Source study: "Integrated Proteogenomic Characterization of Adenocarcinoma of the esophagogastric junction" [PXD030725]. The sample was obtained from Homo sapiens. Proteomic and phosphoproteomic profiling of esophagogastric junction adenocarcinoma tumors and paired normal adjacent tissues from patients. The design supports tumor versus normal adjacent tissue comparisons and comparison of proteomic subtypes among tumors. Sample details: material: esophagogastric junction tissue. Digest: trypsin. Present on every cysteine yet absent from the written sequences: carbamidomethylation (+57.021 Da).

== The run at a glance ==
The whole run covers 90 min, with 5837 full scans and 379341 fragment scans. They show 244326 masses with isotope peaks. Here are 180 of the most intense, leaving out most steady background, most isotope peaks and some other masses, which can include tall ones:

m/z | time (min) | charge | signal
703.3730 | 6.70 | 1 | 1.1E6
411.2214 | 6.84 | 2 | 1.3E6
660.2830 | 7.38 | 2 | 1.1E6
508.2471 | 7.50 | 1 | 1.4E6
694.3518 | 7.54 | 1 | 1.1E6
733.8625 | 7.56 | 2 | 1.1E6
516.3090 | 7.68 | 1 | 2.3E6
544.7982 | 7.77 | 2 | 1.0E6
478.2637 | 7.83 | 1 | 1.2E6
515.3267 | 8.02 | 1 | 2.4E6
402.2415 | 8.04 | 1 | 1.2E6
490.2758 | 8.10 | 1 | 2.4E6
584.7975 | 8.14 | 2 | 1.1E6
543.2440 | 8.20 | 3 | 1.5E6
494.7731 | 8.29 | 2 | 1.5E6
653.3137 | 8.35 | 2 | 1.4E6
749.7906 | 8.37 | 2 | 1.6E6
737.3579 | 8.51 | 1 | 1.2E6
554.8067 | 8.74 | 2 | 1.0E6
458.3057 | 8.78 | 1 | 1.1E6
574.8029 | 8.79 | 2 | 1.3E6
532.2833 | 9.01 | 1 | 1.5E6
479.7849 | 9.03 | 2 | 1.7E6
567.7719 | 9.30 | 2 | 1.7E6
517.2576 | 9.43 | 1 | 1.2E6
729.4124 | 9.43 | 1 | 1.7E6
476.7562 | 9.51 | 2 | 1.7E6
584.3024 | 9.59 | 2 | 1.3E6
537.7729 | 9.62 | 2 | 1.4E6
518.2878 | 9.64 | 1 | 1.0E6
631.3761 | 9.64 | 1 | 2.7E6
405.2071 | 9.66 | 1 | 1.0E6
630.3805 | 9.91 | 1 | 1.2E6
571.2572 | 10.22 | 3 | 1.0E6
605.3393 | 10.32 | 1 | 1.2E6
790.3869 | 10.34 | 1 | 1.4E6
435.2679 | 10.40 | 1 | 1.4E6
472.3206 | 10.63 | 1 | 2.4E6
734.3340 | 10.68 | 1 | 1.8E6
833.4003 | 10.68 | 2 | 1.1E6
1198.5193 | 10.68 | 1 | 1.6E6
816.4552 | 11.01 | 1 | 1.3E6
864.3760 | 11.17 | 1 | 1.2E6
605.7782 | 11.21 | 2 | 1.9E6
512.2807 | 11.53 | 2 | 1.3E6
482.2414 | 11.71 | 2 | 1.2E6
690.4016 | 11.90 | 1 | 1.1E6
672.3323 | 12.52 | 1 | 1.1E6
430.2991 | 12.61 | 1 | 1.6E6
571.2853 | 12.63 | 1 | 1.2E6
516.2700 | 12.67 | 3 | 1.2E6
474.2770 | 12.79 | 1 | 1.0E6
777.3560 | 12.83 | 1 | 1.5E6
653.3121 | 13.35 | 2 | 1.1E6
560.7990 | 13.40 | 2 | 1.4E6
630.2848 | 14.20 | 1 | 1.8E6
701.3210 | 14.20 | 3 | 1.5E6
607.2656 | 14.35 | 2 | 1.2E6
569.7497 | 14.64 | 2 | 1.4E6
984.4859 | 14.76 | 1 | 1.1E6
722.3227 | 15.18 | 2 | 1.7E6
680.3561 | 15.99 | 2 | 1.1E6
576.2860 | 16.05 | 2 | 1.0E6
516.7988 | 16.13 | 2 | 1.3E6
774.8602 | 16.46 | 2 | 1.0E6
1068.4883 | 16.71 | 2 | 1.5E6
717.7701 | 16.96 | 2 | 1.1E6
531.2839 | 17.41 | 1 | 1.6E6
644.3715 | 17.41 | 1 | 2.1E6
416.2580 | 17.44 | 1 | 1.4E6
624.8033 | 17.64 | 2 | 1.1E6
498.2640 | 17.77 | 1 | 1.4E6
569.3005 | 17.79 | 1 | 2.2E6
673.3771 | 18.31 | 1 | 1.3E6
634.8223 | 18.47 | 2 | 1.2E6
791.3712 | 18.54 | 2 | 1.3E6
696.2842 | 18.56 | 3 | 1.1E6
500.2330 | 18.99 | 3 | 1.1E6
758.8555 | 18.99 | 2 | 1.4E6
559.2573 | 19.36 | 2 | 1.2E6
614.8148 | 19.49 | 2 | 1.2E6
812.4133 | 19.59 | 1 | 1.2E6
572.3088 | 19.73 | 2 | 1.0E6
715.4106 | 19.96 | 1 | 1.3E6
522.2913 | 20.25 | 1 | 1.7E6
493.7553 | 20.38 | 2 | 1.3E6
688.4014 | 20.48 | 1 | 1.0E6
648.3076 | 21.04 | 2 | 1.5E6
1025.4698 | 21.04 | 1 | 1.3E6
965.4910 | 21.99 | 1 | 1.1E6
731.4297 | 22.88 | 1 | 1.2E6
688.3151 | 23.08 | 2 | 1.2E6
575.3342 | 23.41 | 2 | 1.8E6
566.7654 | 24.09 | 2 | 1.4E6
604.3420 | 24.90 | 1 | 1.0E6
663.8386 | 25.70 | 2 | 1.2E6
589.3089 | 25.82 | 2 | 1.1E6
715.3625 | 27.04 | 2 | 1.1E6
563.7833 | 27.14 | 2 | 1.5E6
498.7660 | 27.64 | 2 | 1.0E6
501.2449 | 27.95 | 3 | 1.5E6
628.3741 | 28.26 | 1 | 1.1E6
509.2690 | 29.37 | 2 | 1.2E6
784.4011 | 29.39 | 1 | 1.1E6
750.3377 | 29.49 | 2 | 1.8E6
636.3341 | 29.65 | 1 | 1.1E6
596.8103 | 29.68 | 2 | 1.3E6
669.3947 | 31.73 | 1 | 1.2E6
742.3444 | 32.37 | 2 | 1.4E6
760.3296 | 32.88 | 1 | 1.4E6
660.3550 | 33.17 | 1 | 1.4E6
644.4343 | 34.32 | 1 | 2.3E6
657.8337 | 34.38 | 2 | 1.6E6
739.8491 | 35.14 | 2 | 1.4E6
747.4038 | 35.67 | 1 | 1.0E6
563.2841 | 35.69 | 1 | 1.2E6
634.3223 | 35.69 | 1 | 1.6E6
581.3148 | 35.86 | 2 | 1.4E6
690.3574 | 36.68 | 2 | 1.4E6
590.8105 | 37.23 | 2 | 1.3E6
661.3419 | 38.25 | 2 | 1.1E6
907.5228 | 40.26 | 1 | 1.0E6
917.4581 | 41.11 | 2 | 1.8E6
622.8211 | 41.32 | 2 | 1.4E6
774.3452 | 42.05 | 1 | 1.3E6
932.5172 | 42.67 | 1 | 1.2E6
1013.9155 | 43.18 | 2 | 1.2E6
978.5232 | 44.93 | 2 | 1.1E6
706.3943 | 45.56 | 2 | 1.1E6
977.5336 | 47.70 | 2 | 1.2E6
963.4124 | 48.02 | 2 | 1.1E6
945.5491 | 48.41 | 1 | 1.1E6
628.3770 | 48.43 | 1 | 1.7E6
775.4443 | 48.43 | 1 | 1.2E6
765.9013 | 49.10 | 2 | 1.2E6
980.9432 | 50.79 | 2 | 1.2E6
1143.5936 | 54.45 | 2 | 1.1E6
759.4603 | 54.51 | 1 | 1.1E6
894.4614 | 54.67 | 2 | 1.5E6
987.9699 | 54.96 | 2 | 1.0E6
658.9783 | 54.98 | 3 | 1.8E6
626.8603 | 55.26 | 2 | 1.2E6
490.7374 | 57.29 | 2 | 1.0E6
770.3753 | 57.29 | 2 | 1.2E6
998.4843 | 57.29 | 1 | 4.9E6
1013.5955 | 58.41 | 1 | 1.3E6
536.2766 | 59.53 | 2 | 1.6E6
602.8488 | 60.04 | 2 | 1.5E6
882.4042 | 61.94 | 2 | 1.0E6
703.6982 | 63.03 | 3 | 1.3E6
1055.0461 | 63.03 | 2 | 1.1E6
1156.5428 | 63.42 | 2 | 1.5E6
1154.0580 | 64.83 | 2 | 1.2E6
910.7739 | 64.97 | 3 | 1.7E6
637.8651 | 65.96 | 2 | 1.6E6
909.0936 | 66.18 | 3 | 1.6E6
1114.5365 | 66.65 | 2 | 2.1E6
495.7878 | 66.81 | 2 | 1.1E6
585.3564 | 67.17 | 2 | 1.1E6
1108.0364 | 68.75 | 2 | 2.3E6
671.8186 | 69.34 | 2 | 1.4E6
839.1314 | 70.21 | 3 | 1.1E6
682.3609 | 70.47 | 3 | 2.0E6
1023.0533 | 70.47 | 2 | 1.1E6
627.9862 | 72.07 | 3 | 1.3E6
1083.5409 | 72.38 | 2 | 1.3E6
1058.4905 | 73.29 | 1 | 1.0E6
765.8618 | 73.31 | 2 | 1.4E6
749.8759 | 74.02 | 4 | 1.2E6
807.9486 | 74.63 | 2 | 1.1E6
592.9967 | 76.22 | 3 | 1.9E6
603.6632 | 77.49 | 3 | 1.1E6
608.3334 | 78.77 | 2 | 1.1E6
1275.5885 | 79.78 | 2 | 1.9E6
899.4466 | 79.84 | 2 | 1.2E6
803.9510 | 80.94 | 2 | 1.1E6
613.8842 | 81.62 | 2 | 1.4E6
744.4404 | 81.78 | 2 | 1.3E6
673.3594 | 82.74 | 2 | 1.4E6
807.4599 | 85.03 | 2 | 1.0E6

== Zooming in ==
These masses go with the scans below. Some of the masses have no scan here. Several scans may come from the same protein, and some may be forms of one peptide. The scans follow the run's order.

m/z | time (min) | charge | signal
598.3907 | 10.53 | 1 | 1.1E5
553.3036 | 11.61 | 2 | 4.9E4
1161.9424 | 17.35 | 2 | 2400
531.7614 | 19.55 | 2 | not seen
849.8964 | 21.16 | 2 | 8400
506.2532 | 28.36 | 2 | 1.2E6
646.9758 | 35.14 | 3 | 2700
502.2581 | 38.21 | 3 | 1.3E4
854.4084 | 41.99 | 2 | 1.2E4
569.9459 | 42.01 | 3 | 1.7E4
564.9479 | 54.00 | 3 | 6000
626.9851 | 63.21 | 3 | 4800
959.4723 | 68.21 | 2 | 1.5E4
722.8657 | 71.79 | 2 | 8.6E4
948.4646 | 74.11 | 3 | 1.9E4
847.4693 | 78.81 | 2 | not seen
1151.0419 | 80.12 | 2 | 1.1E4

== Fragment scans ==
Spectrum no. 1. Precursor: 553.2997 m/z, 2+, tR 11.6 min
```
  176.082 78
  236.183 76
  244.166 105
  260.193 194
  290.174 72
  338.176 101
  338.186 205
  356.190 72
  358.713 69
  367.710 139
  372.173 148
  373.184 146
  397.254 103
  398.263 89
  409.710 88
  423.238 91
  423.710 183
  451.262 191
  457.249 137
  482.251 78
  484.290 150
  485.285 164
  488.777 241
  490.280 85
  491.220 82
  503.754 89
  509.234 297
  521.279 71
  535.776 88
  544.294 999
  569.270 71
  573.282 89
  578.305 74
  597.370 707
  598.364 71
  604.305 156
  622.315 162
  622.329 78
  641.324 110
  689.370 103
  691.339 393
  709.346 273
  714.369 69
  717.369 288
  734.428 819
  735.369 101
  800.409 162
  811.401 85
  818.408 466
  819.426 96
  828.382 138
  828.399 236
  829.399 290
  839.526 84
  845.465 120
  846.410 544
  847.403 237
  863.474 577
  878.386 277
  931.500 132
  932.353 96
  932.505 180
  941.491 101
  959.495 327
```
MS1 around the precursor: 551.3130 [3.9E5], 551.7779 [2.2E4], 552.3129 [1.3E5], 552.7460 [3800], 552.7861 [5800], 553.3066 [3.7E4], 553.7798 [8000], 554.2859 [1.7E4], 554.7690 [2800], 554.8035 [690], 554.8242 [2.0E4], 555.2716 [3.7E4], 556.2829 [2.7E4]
Labelled peaks:
mz,ion
544.294,precursor-H2O 2+
734.428,y6
597.370,y5
863.474,y7
846.410,b7
818.408,a7
691.339,b6-H2O
959.495,b8
509.234,b4
709.346,b6
488.777,y8 2+
828.399,b7-H2O
260.193,y2
451.262,internal-LSHI
423.710,b7 2+
622.315,b5
604.305,b5-H2O
484.290,y4
372.173,b3
931.500,a8
845.465,y7-H2O
397.254,y3
941.491,b8-H2O
423.238,y7-H2O 2+
491.220,b4-H2O
358.713,y6-H2O 2+
Proposed peptide: ELEHLSHIK 99%
From: THO complex subunit 7 (THOC7, Q6I9Y2)

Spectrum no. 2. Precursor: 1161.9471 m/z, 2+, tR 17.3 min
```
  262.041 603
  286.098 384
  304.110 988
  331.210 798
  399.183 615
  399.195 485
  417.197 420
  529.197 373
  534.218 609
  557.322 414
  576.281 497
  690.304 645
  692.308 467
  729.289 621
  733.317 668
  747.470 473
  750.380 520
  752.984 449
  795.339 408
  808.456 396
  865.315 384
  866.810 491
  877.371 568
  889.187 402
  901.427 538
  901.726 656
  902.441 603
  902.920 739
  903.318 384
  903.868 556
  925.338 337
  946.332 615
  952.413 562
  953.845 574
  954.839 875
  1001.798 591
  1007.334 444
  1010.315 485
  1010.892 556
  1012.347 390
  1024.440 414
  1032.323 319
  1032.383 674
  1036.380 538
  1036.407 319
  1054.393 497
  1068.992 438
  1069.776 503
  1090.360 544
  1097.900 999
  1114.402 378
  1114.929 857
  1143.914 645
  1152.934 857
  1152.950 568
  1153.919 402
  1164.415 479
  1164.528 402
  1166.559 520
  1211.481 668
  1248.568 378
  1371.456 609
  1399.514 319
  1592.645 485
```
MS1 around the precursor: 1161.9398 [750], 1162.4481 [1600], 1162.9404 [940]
Labelled peaks:
mz,ion
304.110,b3
1152.934,precursor-H2O 2+
331.210,y3
690.304,y6
399.183,b4-H2O
953.845,y17 2+
417.197,b4
286.098,b3-H2O
903.318,y16 2+
925.338,b8
1036.407,y9
Proposed peptide: ESSITSCCSTSSCDADDEGVR 90%
From: Leucine carboxyl methyltransferase 1 (LCMT1, Q9UIC8)

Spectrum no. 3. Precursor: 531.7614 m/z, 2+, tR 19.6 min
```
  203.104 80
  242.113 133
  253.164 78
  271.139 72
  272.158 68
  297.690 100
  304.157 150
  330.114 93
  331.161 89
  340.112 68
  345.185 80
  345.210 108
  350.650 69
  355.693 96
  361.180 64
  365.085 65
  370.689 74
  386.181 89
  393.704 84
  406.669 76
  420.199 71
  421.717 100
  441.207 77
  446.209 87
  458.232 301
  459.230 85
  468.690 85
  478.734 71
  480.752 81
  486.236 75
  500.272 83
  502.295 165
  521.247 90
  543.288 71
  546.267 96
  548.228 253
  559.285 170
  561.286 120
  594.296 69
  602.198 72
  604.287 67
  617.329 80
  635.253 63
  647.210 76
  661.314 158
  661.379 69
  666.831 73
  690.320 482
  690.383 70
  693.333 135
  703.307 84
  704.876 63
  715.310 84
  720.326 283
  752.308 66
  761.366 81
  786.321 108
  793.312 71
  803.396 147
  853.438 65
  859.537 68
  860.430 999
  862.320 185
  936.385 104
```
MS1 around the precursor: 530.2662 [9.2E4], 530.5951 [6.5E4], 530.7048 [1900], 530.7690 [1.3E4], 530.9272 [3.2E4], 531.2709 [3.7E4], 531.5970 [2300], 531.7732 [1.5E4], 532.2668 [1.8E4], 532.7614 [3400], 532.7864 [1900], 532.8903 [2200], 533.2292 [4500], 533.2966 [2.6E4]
Labelled peaks:
mz,ion
860.430,y8
690.320,y6
458.232,y4
559.285,y5
304.157,y2
803.396,y7
242.113,b3-H2O
421.717,y8-H2O 2+
203.104,b2
441.207,y4-NH3
486.236,b5-H2O
271.139,y5-H2O 2+
272.158,internal-TGI
361.180,y3
Proposed peptide: TTGIMTPGER 99%
From: Mitochondrial carnitine/acylcarnitine carrier protein (SLC25A20, O43772)

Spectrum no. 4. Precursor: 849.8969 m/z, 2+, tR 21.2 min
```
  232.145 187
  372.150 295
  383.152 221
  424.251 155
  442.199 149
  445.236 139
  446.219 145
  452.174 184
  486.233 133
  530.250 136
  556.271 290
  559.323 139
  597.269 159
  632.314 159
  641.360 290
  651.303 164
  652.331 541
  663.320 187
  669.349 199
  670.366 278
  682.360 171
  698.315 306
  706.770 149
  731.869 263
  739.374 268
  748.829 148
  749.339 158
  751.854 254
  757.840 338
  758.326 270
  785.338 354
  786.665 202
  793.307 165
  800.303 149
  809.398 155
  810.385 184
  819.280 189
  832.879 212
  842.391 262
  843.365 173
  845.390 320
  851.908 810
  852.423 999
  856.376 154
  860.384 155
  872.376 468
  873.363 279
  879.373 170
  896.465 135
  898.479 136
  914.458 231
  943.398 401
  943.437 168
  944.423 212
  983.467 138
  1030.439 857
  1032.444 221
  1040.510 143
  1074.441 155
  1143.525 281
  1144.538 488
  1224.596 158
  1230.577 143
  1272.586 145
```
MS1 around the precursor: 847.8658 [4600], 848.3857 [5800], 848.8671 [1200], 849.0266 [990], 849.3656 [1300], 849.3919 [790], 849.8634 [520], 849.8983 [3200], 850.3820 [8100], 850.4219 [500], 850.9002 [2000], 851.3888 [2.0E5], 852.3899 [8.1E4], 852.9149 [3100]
Labelled peaks:
mz,ion
1030.439,y10
652.331,b6-NH3
872.376,y8
943.398,y9
785.338,y7
757.840,y14 2+
698.315,y6
372.150,internal-NEQ
556.271,b5
641.360,a6
1143.525,y11
739.374,b7-NH3
914.458,b9
669.349,b6
232.145,y2
810.385,b8-NH3
597.269,y5
749.339,y14-NH3 2+
748.829,y14-H2O 2+
983.467,b10-H2O
Proposed peptide: IANEQISASSTYSDGR 99%
From: Neuropilin-2 (NRP2, O60462)

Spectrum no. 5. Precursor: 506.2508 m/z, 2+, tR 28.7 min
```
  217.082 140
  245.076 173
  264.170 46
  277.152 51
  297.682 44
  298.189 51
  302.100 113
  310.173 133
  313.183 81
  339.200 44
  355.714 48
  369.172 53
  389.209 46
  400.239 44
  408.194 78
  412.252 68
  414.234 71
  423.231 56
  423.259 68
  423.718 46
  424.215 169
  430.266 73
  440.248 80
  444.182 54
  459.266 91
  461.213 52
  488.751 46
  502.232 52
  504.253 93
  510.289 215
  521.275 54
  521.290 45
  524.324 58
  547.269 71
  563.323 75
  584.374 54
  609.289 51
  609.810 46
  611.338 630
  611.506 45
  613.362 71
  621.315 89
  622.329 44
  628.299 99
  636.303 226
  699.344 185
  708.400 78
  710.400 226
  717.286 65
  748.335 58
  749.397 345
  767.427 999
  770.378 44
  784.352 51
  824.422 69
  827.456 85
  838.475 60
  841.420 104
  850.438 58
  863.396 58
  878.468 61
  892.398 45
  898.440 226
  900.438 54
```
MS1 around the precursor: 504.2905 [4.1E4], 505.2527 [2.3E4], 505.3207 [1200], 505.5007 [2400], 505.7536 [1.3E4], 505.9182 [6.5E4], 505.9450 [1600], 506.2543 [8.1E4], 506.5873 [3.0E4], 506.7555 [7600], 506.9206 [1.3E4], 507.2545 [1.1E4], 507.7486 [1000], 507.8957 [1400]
Labelled peaks:
mz,ion
767.427,y7
611.338,y5
710.400,y6
510.289,y4
245.076,b2
217.082,a2
310.173,y2
302.100,b3
423.259,y3
878.468,y8-H2O
277.152,internal-LY
355.714,y6 2+
Proposed peptide: DEGVTSLYK 99%
From: Mitochondrial carnitine/acylcarnitine carrier protein (SLC25A20, O43772)

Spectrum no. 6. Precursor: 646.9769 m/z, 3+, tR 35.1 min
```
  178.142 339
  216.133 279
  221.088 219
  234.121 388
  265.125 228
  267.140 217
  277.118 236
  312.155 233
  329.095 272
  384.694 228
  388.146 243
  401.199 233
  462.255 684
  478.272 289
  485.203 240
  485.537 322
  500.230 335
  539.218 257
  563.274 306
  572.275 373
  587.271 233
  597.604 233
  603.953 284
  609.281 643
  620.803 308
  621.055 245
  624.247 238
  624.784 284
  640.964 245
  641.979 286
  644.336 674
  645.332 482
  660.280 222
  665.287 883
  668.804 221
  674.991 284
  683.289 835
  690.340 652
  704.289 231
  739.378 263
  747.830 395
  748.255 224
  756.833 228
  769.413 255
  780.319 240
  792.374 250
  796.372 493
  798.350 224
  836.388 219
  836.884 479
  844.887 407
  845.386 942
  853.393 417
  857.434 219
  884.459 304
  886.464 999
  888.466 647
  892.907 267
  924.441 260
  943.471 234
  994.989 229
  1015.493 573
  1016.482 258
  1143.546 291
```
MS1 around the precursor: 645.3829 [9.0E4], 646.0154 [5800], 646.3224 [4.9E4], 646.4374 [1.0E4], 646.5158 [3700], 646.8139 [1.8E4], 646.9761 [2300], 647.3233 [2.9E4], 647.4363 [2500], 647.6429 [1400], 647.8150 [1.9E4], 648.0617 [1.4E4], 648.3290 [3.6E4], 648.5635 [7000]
Labelled peaks:
mz,ion
665.287,b6-H2O
683.289,b6
462.255,y4
609.281,y16 3+
1015.493,y9
796.372,b7
853.393,b15 2+
844.887,y15 2+
572.275,y10 2+
563.274,y10-H2O 2+
884.459,y8
1143.546,y10
216.133,y2-H2O
924.441,b8
769.413,y7
792.374,y14-H2O 2+
640.964,precursor-H2O 3+
836.388,y15-NH3 2+
Proposed peptide: LHSEDTLQMDGHILDSK 99%
From: Leucine carboxyl methyltransferase 1 (LCMT1, Q9UIC8)

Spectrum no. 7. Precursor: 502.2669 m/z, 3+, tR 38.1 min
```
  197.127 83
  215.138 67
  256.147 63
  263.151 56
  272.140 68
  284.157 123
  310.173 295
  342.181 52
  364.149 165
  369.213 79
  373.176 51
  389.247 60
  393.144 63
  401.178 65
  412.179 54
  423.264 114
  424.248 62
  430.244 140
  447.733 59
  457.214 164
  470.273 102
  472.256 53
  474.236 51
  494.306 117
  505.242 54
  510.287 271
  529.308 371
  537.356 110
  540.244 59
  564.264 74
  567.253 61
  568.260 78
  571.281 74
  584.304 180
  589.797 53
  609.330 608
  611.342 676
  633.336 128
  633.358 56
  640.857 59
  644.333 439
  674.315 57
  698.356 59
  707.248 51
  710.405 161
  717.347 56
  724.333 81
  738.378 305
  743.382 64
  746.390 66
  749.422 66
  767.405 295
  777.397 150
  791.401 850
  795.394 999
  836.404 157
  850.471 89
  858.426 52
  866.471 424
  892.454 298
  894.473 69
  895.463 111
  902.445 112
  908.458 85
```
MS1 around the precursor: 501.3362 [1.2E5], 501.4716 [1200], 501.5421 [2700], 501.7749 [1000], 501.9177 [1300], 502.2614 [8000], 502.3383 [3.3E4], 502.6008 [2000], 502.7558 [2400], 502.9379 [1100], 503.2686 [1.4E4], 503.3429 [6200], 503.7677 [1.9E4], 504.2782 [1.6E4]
Compared with scan 5, the neutral mass is about 493.29 Da heavier. The peaks in common include that scan's y2, y3, y4, y5 and y6. Shifted by that mass: that scan's b2 to 738.378 (b6 here), b3 to 795.394 (b7 here).
Labelled peaks:
mz,ion
795.394,b7
611.342,y5
609.330,b5
866.471,a8
738.378,b6
310.173,y2
767.405,a7
510.287,y4
584.304,y10 2+
710.405,y6
777.397,b7-H2O
494.306,b4
423.264,y3
197.127,a2
894.473,b8
749.422,y7-H2O
401.178,internal-RDE
447.733,b8 2+
640.857,y11 2+
589.797,b11-NH3 2+
Proposed peptide: [Glu->pyro-Glu]-ELIRDEGVTSLYK 70%
From: Mitochondrial carnitine/acylcarnitine carrier protein (SLC25A20, O43772), if the peptide is right

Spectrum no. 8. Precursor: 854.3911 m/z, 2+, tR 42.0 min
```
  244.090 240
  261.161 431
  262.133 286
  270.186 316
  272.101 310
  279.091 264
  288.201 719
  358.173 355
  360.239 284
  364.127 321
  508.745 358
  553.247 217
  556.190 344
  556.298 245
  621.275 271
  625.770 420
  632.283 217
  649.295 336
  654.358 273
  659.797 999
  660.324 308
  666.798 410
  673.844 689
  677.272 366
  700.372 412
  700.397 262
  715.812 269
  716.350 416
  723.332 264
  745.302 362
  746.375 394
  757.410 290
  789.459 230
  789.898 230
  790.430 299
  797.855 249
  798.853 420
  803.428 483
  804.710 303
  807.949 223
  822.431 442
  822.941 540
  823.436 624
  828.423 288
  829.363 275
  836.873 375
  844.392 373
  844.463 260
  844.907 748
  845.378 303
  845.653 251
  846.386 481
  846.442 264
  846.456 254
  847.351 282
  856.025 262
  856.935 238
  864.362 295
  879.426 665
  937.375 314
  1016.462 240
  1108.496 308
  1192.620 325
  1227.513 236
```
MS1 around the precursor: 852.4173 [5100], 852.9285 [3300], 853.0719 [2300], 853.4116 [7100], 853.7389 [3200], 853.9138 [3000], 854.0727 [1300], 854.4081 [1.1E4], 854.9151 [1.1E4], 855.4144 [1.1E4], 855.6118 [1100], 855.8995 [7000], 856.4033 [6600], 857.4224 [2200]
Labelled peaks:
mz,ion
659.797,y11 2+
288.201,y2
879.426,y7
261.161,b2
716.350,y6
508.745,y8 2+
845.378,precursor-H2O 2+
829.363,b7
715.812,y12-NH3 2+
797.855,y13 2+
1016.462,y8
Proposed peptide: LFEGNMHYDTPDIR 99%
From: Neuropilin-2 (NRP2, O60462)

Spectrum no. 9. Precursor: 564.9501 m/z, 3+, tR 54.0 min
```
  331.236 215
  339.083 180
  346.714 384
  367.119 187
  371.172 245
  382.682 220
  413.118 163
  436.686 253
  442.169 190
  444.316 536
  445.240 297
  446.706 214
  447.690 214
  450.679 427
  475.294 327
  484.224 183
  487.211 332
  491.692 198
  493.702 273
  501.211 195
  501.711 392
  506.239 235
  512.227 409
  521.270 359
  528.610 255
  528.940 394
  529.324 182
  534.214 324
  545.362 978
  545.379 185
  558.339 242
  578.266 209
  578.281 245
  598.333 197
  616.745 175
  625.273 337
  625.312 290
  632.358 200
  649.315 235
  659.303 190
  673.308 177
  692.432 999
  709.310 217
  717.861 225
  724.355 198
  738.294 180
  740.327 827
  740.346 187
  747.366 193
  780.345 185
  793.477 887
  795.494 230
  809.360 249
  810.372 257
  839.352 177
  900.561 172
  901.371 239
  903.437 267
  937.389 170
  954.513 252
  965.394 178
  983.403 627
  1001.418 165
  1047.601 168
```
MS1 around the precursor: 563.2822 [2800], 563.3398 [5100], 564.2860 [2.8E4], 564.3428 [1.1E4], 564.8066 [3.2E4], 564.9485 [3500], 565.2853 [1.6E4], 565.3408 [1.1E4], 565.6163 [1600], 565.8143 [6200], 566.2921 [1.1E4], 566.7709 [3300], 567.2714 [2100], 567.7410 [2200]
Labelled peaks:
mz,ion
692.432,y6
545.362,y5
793.477,y7
740.327,b6
983.403,b8-H2O
444.316,y4
450.679,b7 2+
512.227,b4
346.714,y6 2+
625.273,b10 2+
625.312,b5
331.236,y3
501.211,b8 2+
442.169,b7-NH3 2+
673.308,b11-NH3 2+
616.745,b10-NH3 2+
1001.418,b8
Proposed peptide: YPHNLDCTFTILAK 99%
From: Neuropilin-2 (NRP2, O60462)

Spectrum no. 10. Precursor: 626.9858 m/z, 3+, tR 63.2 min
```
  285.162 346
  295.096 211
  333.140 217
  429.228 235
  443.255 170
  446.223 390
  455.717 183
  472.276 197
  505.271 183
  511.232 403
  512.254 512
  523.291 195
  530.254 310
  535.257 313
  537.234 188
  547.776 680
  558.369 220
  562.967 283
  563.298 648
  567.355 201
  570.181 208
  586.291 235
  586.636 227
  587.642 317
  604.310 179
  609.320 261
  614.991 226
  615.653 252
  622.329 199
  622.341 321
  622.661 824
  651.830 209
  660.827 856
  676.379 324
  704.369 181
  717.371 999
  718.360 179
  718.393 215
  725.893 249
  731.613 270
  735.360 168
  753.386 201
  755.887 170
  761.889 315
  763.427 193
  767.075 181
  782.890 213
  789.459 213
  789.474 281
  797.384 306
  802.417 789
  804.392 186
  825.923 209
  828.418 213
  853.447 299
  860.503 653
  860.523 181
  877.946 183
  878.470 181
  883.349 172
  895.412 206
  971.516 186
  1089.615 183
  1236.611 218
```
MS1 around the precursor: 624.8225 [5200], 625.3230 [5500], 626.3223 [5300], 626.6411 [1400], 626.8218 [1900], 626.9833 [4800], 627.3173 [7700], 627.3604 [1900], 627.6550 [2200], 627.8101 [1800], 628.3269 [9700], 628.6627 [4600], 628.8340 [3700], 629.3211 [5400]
Labelled peaks:
mz,ion
717.371,y13 2+
660.827,y12 2+
802.417,y15 2+
446.223,b5
333.140,b4
651.830,y12-H2O 2+
735.360,y7
Proposed peptide: SSTGILSLTFHTDMAVAK 90%
From: Neuropilin-2 (NRP2, O60462)

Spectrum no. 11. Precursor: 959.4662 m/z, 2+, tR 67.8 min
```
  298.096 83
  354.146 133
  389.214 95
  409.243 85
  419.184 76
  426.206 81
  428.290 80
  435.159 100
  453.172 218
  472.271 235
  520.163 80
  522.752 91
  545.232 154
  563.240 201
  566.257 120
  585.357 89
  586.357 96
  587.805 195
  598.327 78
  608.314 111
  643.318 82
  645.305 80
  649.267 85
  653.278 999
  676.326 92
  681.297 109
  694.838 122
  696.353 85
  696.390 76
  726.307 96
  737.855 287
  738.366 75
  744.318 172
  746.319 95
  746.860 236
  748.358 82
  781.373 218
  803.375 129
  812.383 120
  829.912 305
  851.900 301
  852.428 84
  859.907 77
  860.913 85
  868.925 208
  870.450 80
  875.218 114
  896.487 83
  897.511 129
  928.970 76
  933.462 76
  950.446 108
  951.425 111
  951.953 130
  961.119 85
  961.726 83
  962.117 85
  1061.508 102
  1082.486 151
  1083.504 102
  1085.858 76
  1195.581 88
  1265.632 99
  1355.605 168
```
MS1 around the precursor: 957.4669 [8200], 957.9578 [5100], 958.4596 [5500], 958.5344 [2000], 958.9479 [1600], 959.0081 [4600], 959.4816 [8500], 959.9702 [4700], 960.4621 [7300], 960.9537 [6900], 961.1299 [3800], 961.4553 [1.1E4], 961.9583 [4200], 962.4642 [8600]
Labelled peaks:
mz,ion
653.278,b6
737.855,b15-H2O 2+
746.860,b15 2+
868.925,b17 2+
587.805,b11 2+
744.318,y7
803.375,b16-H2O 2+
694.838,b14-NH3 2+
812.383,b16 2+
950.446,precursor-H2O 2+
1061.508,b10
1265.632,y12
726.307,y7-H2O
522.752,b10-NH3 2+
409.243,internal-PPTI
298.096,b2
426.206,y3
859.907,b17-H2O 2+
Proposed peptide: HCGNIAPPTIISSGSMLY 75%
From: Neuropilin-2 (NRP2, O60462), if the peptide is right

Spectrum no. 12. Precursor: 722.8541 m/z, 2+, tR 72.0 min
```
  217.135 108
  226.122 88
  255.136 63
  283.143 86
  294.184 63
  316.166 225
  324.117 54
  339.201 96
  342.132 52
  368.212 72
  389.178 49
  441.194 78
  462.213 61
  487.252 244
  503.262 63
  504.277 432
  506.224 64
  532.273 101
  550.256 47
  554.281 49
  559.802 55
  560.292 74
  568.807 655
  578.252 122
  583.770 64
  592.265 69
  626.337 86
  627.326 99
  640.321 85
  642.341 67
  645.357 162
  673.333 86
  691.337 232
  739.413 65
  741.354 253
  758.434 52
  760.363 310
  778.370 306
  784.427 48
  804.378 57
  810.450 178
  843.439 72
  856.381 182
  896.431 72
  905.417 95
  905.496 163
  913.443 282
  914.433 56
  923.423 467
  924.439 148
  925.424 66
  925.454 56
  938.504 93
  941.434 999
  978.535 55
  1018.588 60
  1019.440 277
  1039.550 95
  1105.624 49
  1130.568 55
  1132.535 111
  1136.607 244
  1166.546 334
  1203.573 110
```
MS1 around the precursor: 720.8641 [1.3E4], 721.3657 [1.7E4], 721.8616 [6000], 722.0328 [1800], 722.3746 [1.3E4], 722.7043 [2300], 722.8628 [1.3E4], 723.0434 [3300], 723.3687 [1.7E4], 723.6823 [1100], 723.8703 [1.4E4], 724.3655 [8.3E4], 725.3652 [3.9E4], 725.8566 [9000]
Labelled peaks:
mz,ion
941.434,b8
923.423,b8-H2O
504.277,y4
1166.546,b10
760.363,b7-H2O
778.370,b7
913.443,a8
487.252,y4-NH3
691.337,b6
578.252,b5
339.201,internal-PQL
673.333,b6-H2O
640.321,b11 2+
441.194,internal-PEDV
583.770,b10 2+
462.213,b8-H2O 2+
389.178,internal-YPQ
554.281,internal-PEDVL
550.256,a5
Proposed peptide: HPEDVLSYPQLF 99%
From: Mitochondrial carnitine/acylcarnitine carrier protein (SLC25A20, O43772)

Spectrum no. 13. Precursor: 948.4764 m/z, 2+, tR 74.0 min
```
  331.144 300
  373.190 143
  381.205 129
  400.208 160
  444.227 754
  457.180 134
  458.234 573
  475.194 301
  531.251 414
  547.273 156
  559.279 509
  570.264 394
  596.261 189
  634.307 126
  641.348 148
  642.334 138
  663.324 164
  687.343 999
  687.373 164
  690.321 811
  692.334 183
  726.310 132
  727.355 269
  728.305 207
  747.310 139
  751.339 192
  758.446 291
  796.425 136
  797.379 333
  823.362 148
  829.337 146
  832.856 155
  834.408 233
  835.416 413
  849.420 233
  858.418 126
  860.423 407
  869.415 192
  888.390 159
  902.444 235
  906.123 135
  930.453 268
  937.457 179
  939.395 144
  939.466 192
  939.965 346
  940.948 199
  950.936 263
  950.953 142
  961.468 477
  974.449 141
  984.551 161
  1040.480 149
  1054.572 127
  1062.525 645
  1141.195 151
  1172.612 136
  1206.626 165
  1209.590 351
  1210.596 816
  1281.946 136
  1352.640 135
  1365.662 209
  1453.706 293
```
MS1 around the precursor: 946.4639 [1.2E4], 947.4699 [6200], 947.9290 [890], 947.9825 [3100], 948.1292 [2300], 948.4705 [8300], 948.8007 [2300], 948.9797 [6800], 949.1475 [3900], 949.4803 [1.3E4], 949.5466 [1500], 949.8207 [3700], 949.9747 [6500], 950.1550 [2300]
Against scan 3, this peptide measures about 833.43 Da heavier. Recurring here: that scan's y4, y5, y6 and y8.
Labelled peaks:
mz,ion
687.343,b8
690.321,y6
444.227,b5
1062.525,y10
458.234,y4
559.279,y5
961.468,y9
531.251,b6
860.423,y8
570.264,b7-H2O
1209.590,y11
939.965,precursor-NH3 2+
331.144,b4
834.408,b9
1365.662,y13
939.466,precursor-H2O 2+
1206.626,b13
373.190,internal-AGML
Proposed peptide: AAGMLSGVFTTGIMTPGER 99%
From: Mitochondrial carnitine/acylcarnitine carrier protein (SLC25A20, O43772)

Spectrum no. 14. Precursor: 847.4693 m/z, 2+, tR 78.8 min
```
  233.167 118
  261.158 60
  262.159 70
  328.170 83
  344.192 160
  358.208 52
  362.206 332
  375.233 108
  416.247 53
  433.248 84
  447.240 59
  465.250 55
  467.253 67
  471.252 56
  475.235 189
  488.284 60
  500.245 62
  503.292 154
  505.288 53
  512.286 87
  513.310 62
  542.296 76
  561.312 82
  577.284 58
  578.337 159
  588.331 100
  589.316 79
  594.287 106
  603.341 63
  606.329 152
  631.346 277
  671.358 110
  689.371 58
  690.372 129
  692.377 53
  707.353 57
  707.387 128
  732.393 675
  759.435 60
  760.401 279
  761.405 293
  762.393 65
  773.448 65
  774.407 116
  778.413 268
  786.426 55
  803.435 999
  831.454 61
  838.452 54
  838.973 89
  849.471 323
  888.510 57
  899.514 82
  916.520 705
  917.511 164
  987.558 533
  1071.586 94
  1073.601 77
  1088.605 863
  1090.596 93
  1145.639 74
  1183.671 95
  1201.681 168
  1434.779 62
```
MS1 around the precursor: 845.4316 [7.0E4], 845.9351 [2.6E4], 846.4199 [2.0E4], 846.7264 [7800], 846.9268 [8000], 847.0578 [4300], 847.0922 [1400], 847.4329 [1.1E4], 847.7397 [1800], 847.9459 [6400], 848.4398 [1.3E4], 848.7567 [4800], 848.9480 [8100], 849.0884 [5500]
Labelled peaks:
mz,ion
803.435,y8
1088.605,y11
916.520,y9
732.393,y7
987.558,y10
362.206,b3
760.401,b7-H2O
631.346,y6
778.413,b7
475.235,b4-H2O
1201.681,y12
344.192,b3-H2O
578.337,a5
503.292,y5
606.329,b5
233.167,a2
375.233,y3
1183.671,y12-H2O
1071.586,y11-NH3
261.158,b2
689.371,b6-H2O
838.452,precursor-H2O 2+
358.208,y3-NH3
Proposed peptide: FLTMLTAIATQGAISR 99%
From: Neuropilin-2 (NRP2, O60462)

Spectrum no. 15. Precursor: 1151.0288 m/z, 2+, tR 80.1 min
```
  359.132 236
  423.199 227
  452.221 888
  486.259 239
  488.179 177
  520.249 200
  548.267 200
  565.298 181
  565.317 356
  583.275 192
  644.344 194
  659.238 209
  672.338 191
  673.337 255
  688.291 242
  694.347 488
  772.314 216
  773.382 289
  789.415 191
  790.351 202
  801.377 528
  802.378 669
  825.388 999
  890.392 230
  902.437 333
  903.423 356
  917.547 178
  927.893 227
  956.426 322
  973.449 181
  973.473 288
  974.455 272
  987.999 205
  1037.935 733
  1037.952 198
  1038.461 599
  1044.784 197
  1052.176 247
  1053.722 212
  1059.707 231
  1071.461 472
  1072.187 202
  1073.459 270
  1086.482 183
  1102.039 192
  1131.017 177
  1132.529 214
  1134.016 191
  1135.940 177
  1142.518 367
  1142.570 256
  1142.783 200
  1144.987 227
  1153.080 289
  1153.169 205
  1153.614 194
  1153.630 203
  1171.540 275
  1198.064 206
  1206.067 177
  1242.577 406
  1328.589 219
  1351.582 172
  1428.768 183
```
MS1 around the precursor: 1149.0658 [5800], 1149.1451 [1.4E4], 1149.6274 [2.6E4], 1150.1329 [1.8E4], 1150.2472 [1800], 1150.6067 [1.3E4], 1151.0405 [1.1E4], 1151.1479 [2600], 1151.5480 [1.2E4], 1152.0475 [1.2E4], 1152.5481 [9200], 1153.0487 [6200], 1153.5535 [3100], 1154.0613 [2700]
Labelled peaks:
mz,ion
825.388,y6
452.221,y3
801.377,b7
694.347,y5
1071.461,y8
1142.518,precursor-NH3 2+
565.317,y4
902.437,b8
956.426,y7
773.382,a7
973.473,b9
486.259,b5
927.893,y16-H2O 2+
1328.589,y11
1037.952,y18 2+
644.344,a6
672.338,b6
488.179,internal-N[Deamidated]GWE
Proposed peptide: LLSN[Deamidated]GWETASAVDMMELYNR 90%
From: Leucine carboxyl methyltransferase 1 (LCMT1, Q9UIC8)

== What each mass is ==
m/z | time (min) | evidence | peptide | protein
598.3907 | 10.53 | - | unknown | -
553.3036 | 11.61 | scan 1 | ELEHLSHIK | THOC7
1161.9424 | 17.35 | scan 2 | ESSITSCCSTSSCDADDEGVR | LCMT1
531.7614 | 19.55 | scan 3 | TTGIMTPGER | SLC25A20
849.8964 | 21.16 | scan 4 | IANEQISASSTYSDGR | NRP2
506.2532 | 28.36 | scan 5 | DEGVTSLYK | SLC25A20
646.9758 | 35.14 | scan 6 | LHSEDTLQMDGHILDSK | LCMT1
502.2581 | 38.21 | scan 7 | [Glu->pyro-Glu]-ELIRDEGVTSLYK (uncertain) | SLC25A20, if the peptide is right
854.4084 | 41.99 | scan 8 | LFEGNMHYDTPDIR | NRP2
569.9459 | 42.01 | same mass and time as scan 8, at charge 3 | LFEGNMHYDTPDIR | NRP2
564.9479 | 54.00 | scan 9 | YPHNLDCTFTILAK | NRP2
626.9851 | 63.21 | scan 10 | SSTGILSLTFHTDMAVAK | NRP2
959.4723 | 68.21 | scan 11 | HCGNIAPPTIISSGSMLY (uncertain) | NRP2, if the peptide is right
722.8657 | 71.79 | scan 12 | HPEDVLSYPQLF | SLC25A20
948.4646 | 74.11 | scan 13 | AAGMLSGVFTTGIMTPGER | SLC25A20
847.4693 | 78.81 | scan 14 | FLTMLTAIATQGAISR | NRP2
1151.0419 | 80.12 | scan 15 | LLSN[Deamidated]GWETASAVDMMELYNR | LCMT1

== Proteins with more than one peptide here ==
- Scans 2, 6 and 15: 3 peptides of Leucine carboxyl methyltransferase 1 (LCMT1, Q9UIC8). These scans cover residues 7-27, 147-163 and 268-287 of its 334 residues.
- Scans 3, 5, 12 and 13: 4 peptides of Mitochondrial carnitine/acylcarnitine carrier protein (SLC25A20, O43772). These scans cover residues 103-133 and 259-267 of its 301 residues. Scan 7 may belong here too.
- Scans 4, 8, 9, 10 and 14: 5 peptides of Neuropilin-2 (NRP2, O60462). These scans cover residues 169-182, 240-257, 288-303, 335-350 and 548-561 of its 931 residues. Scan 11 may belong here too.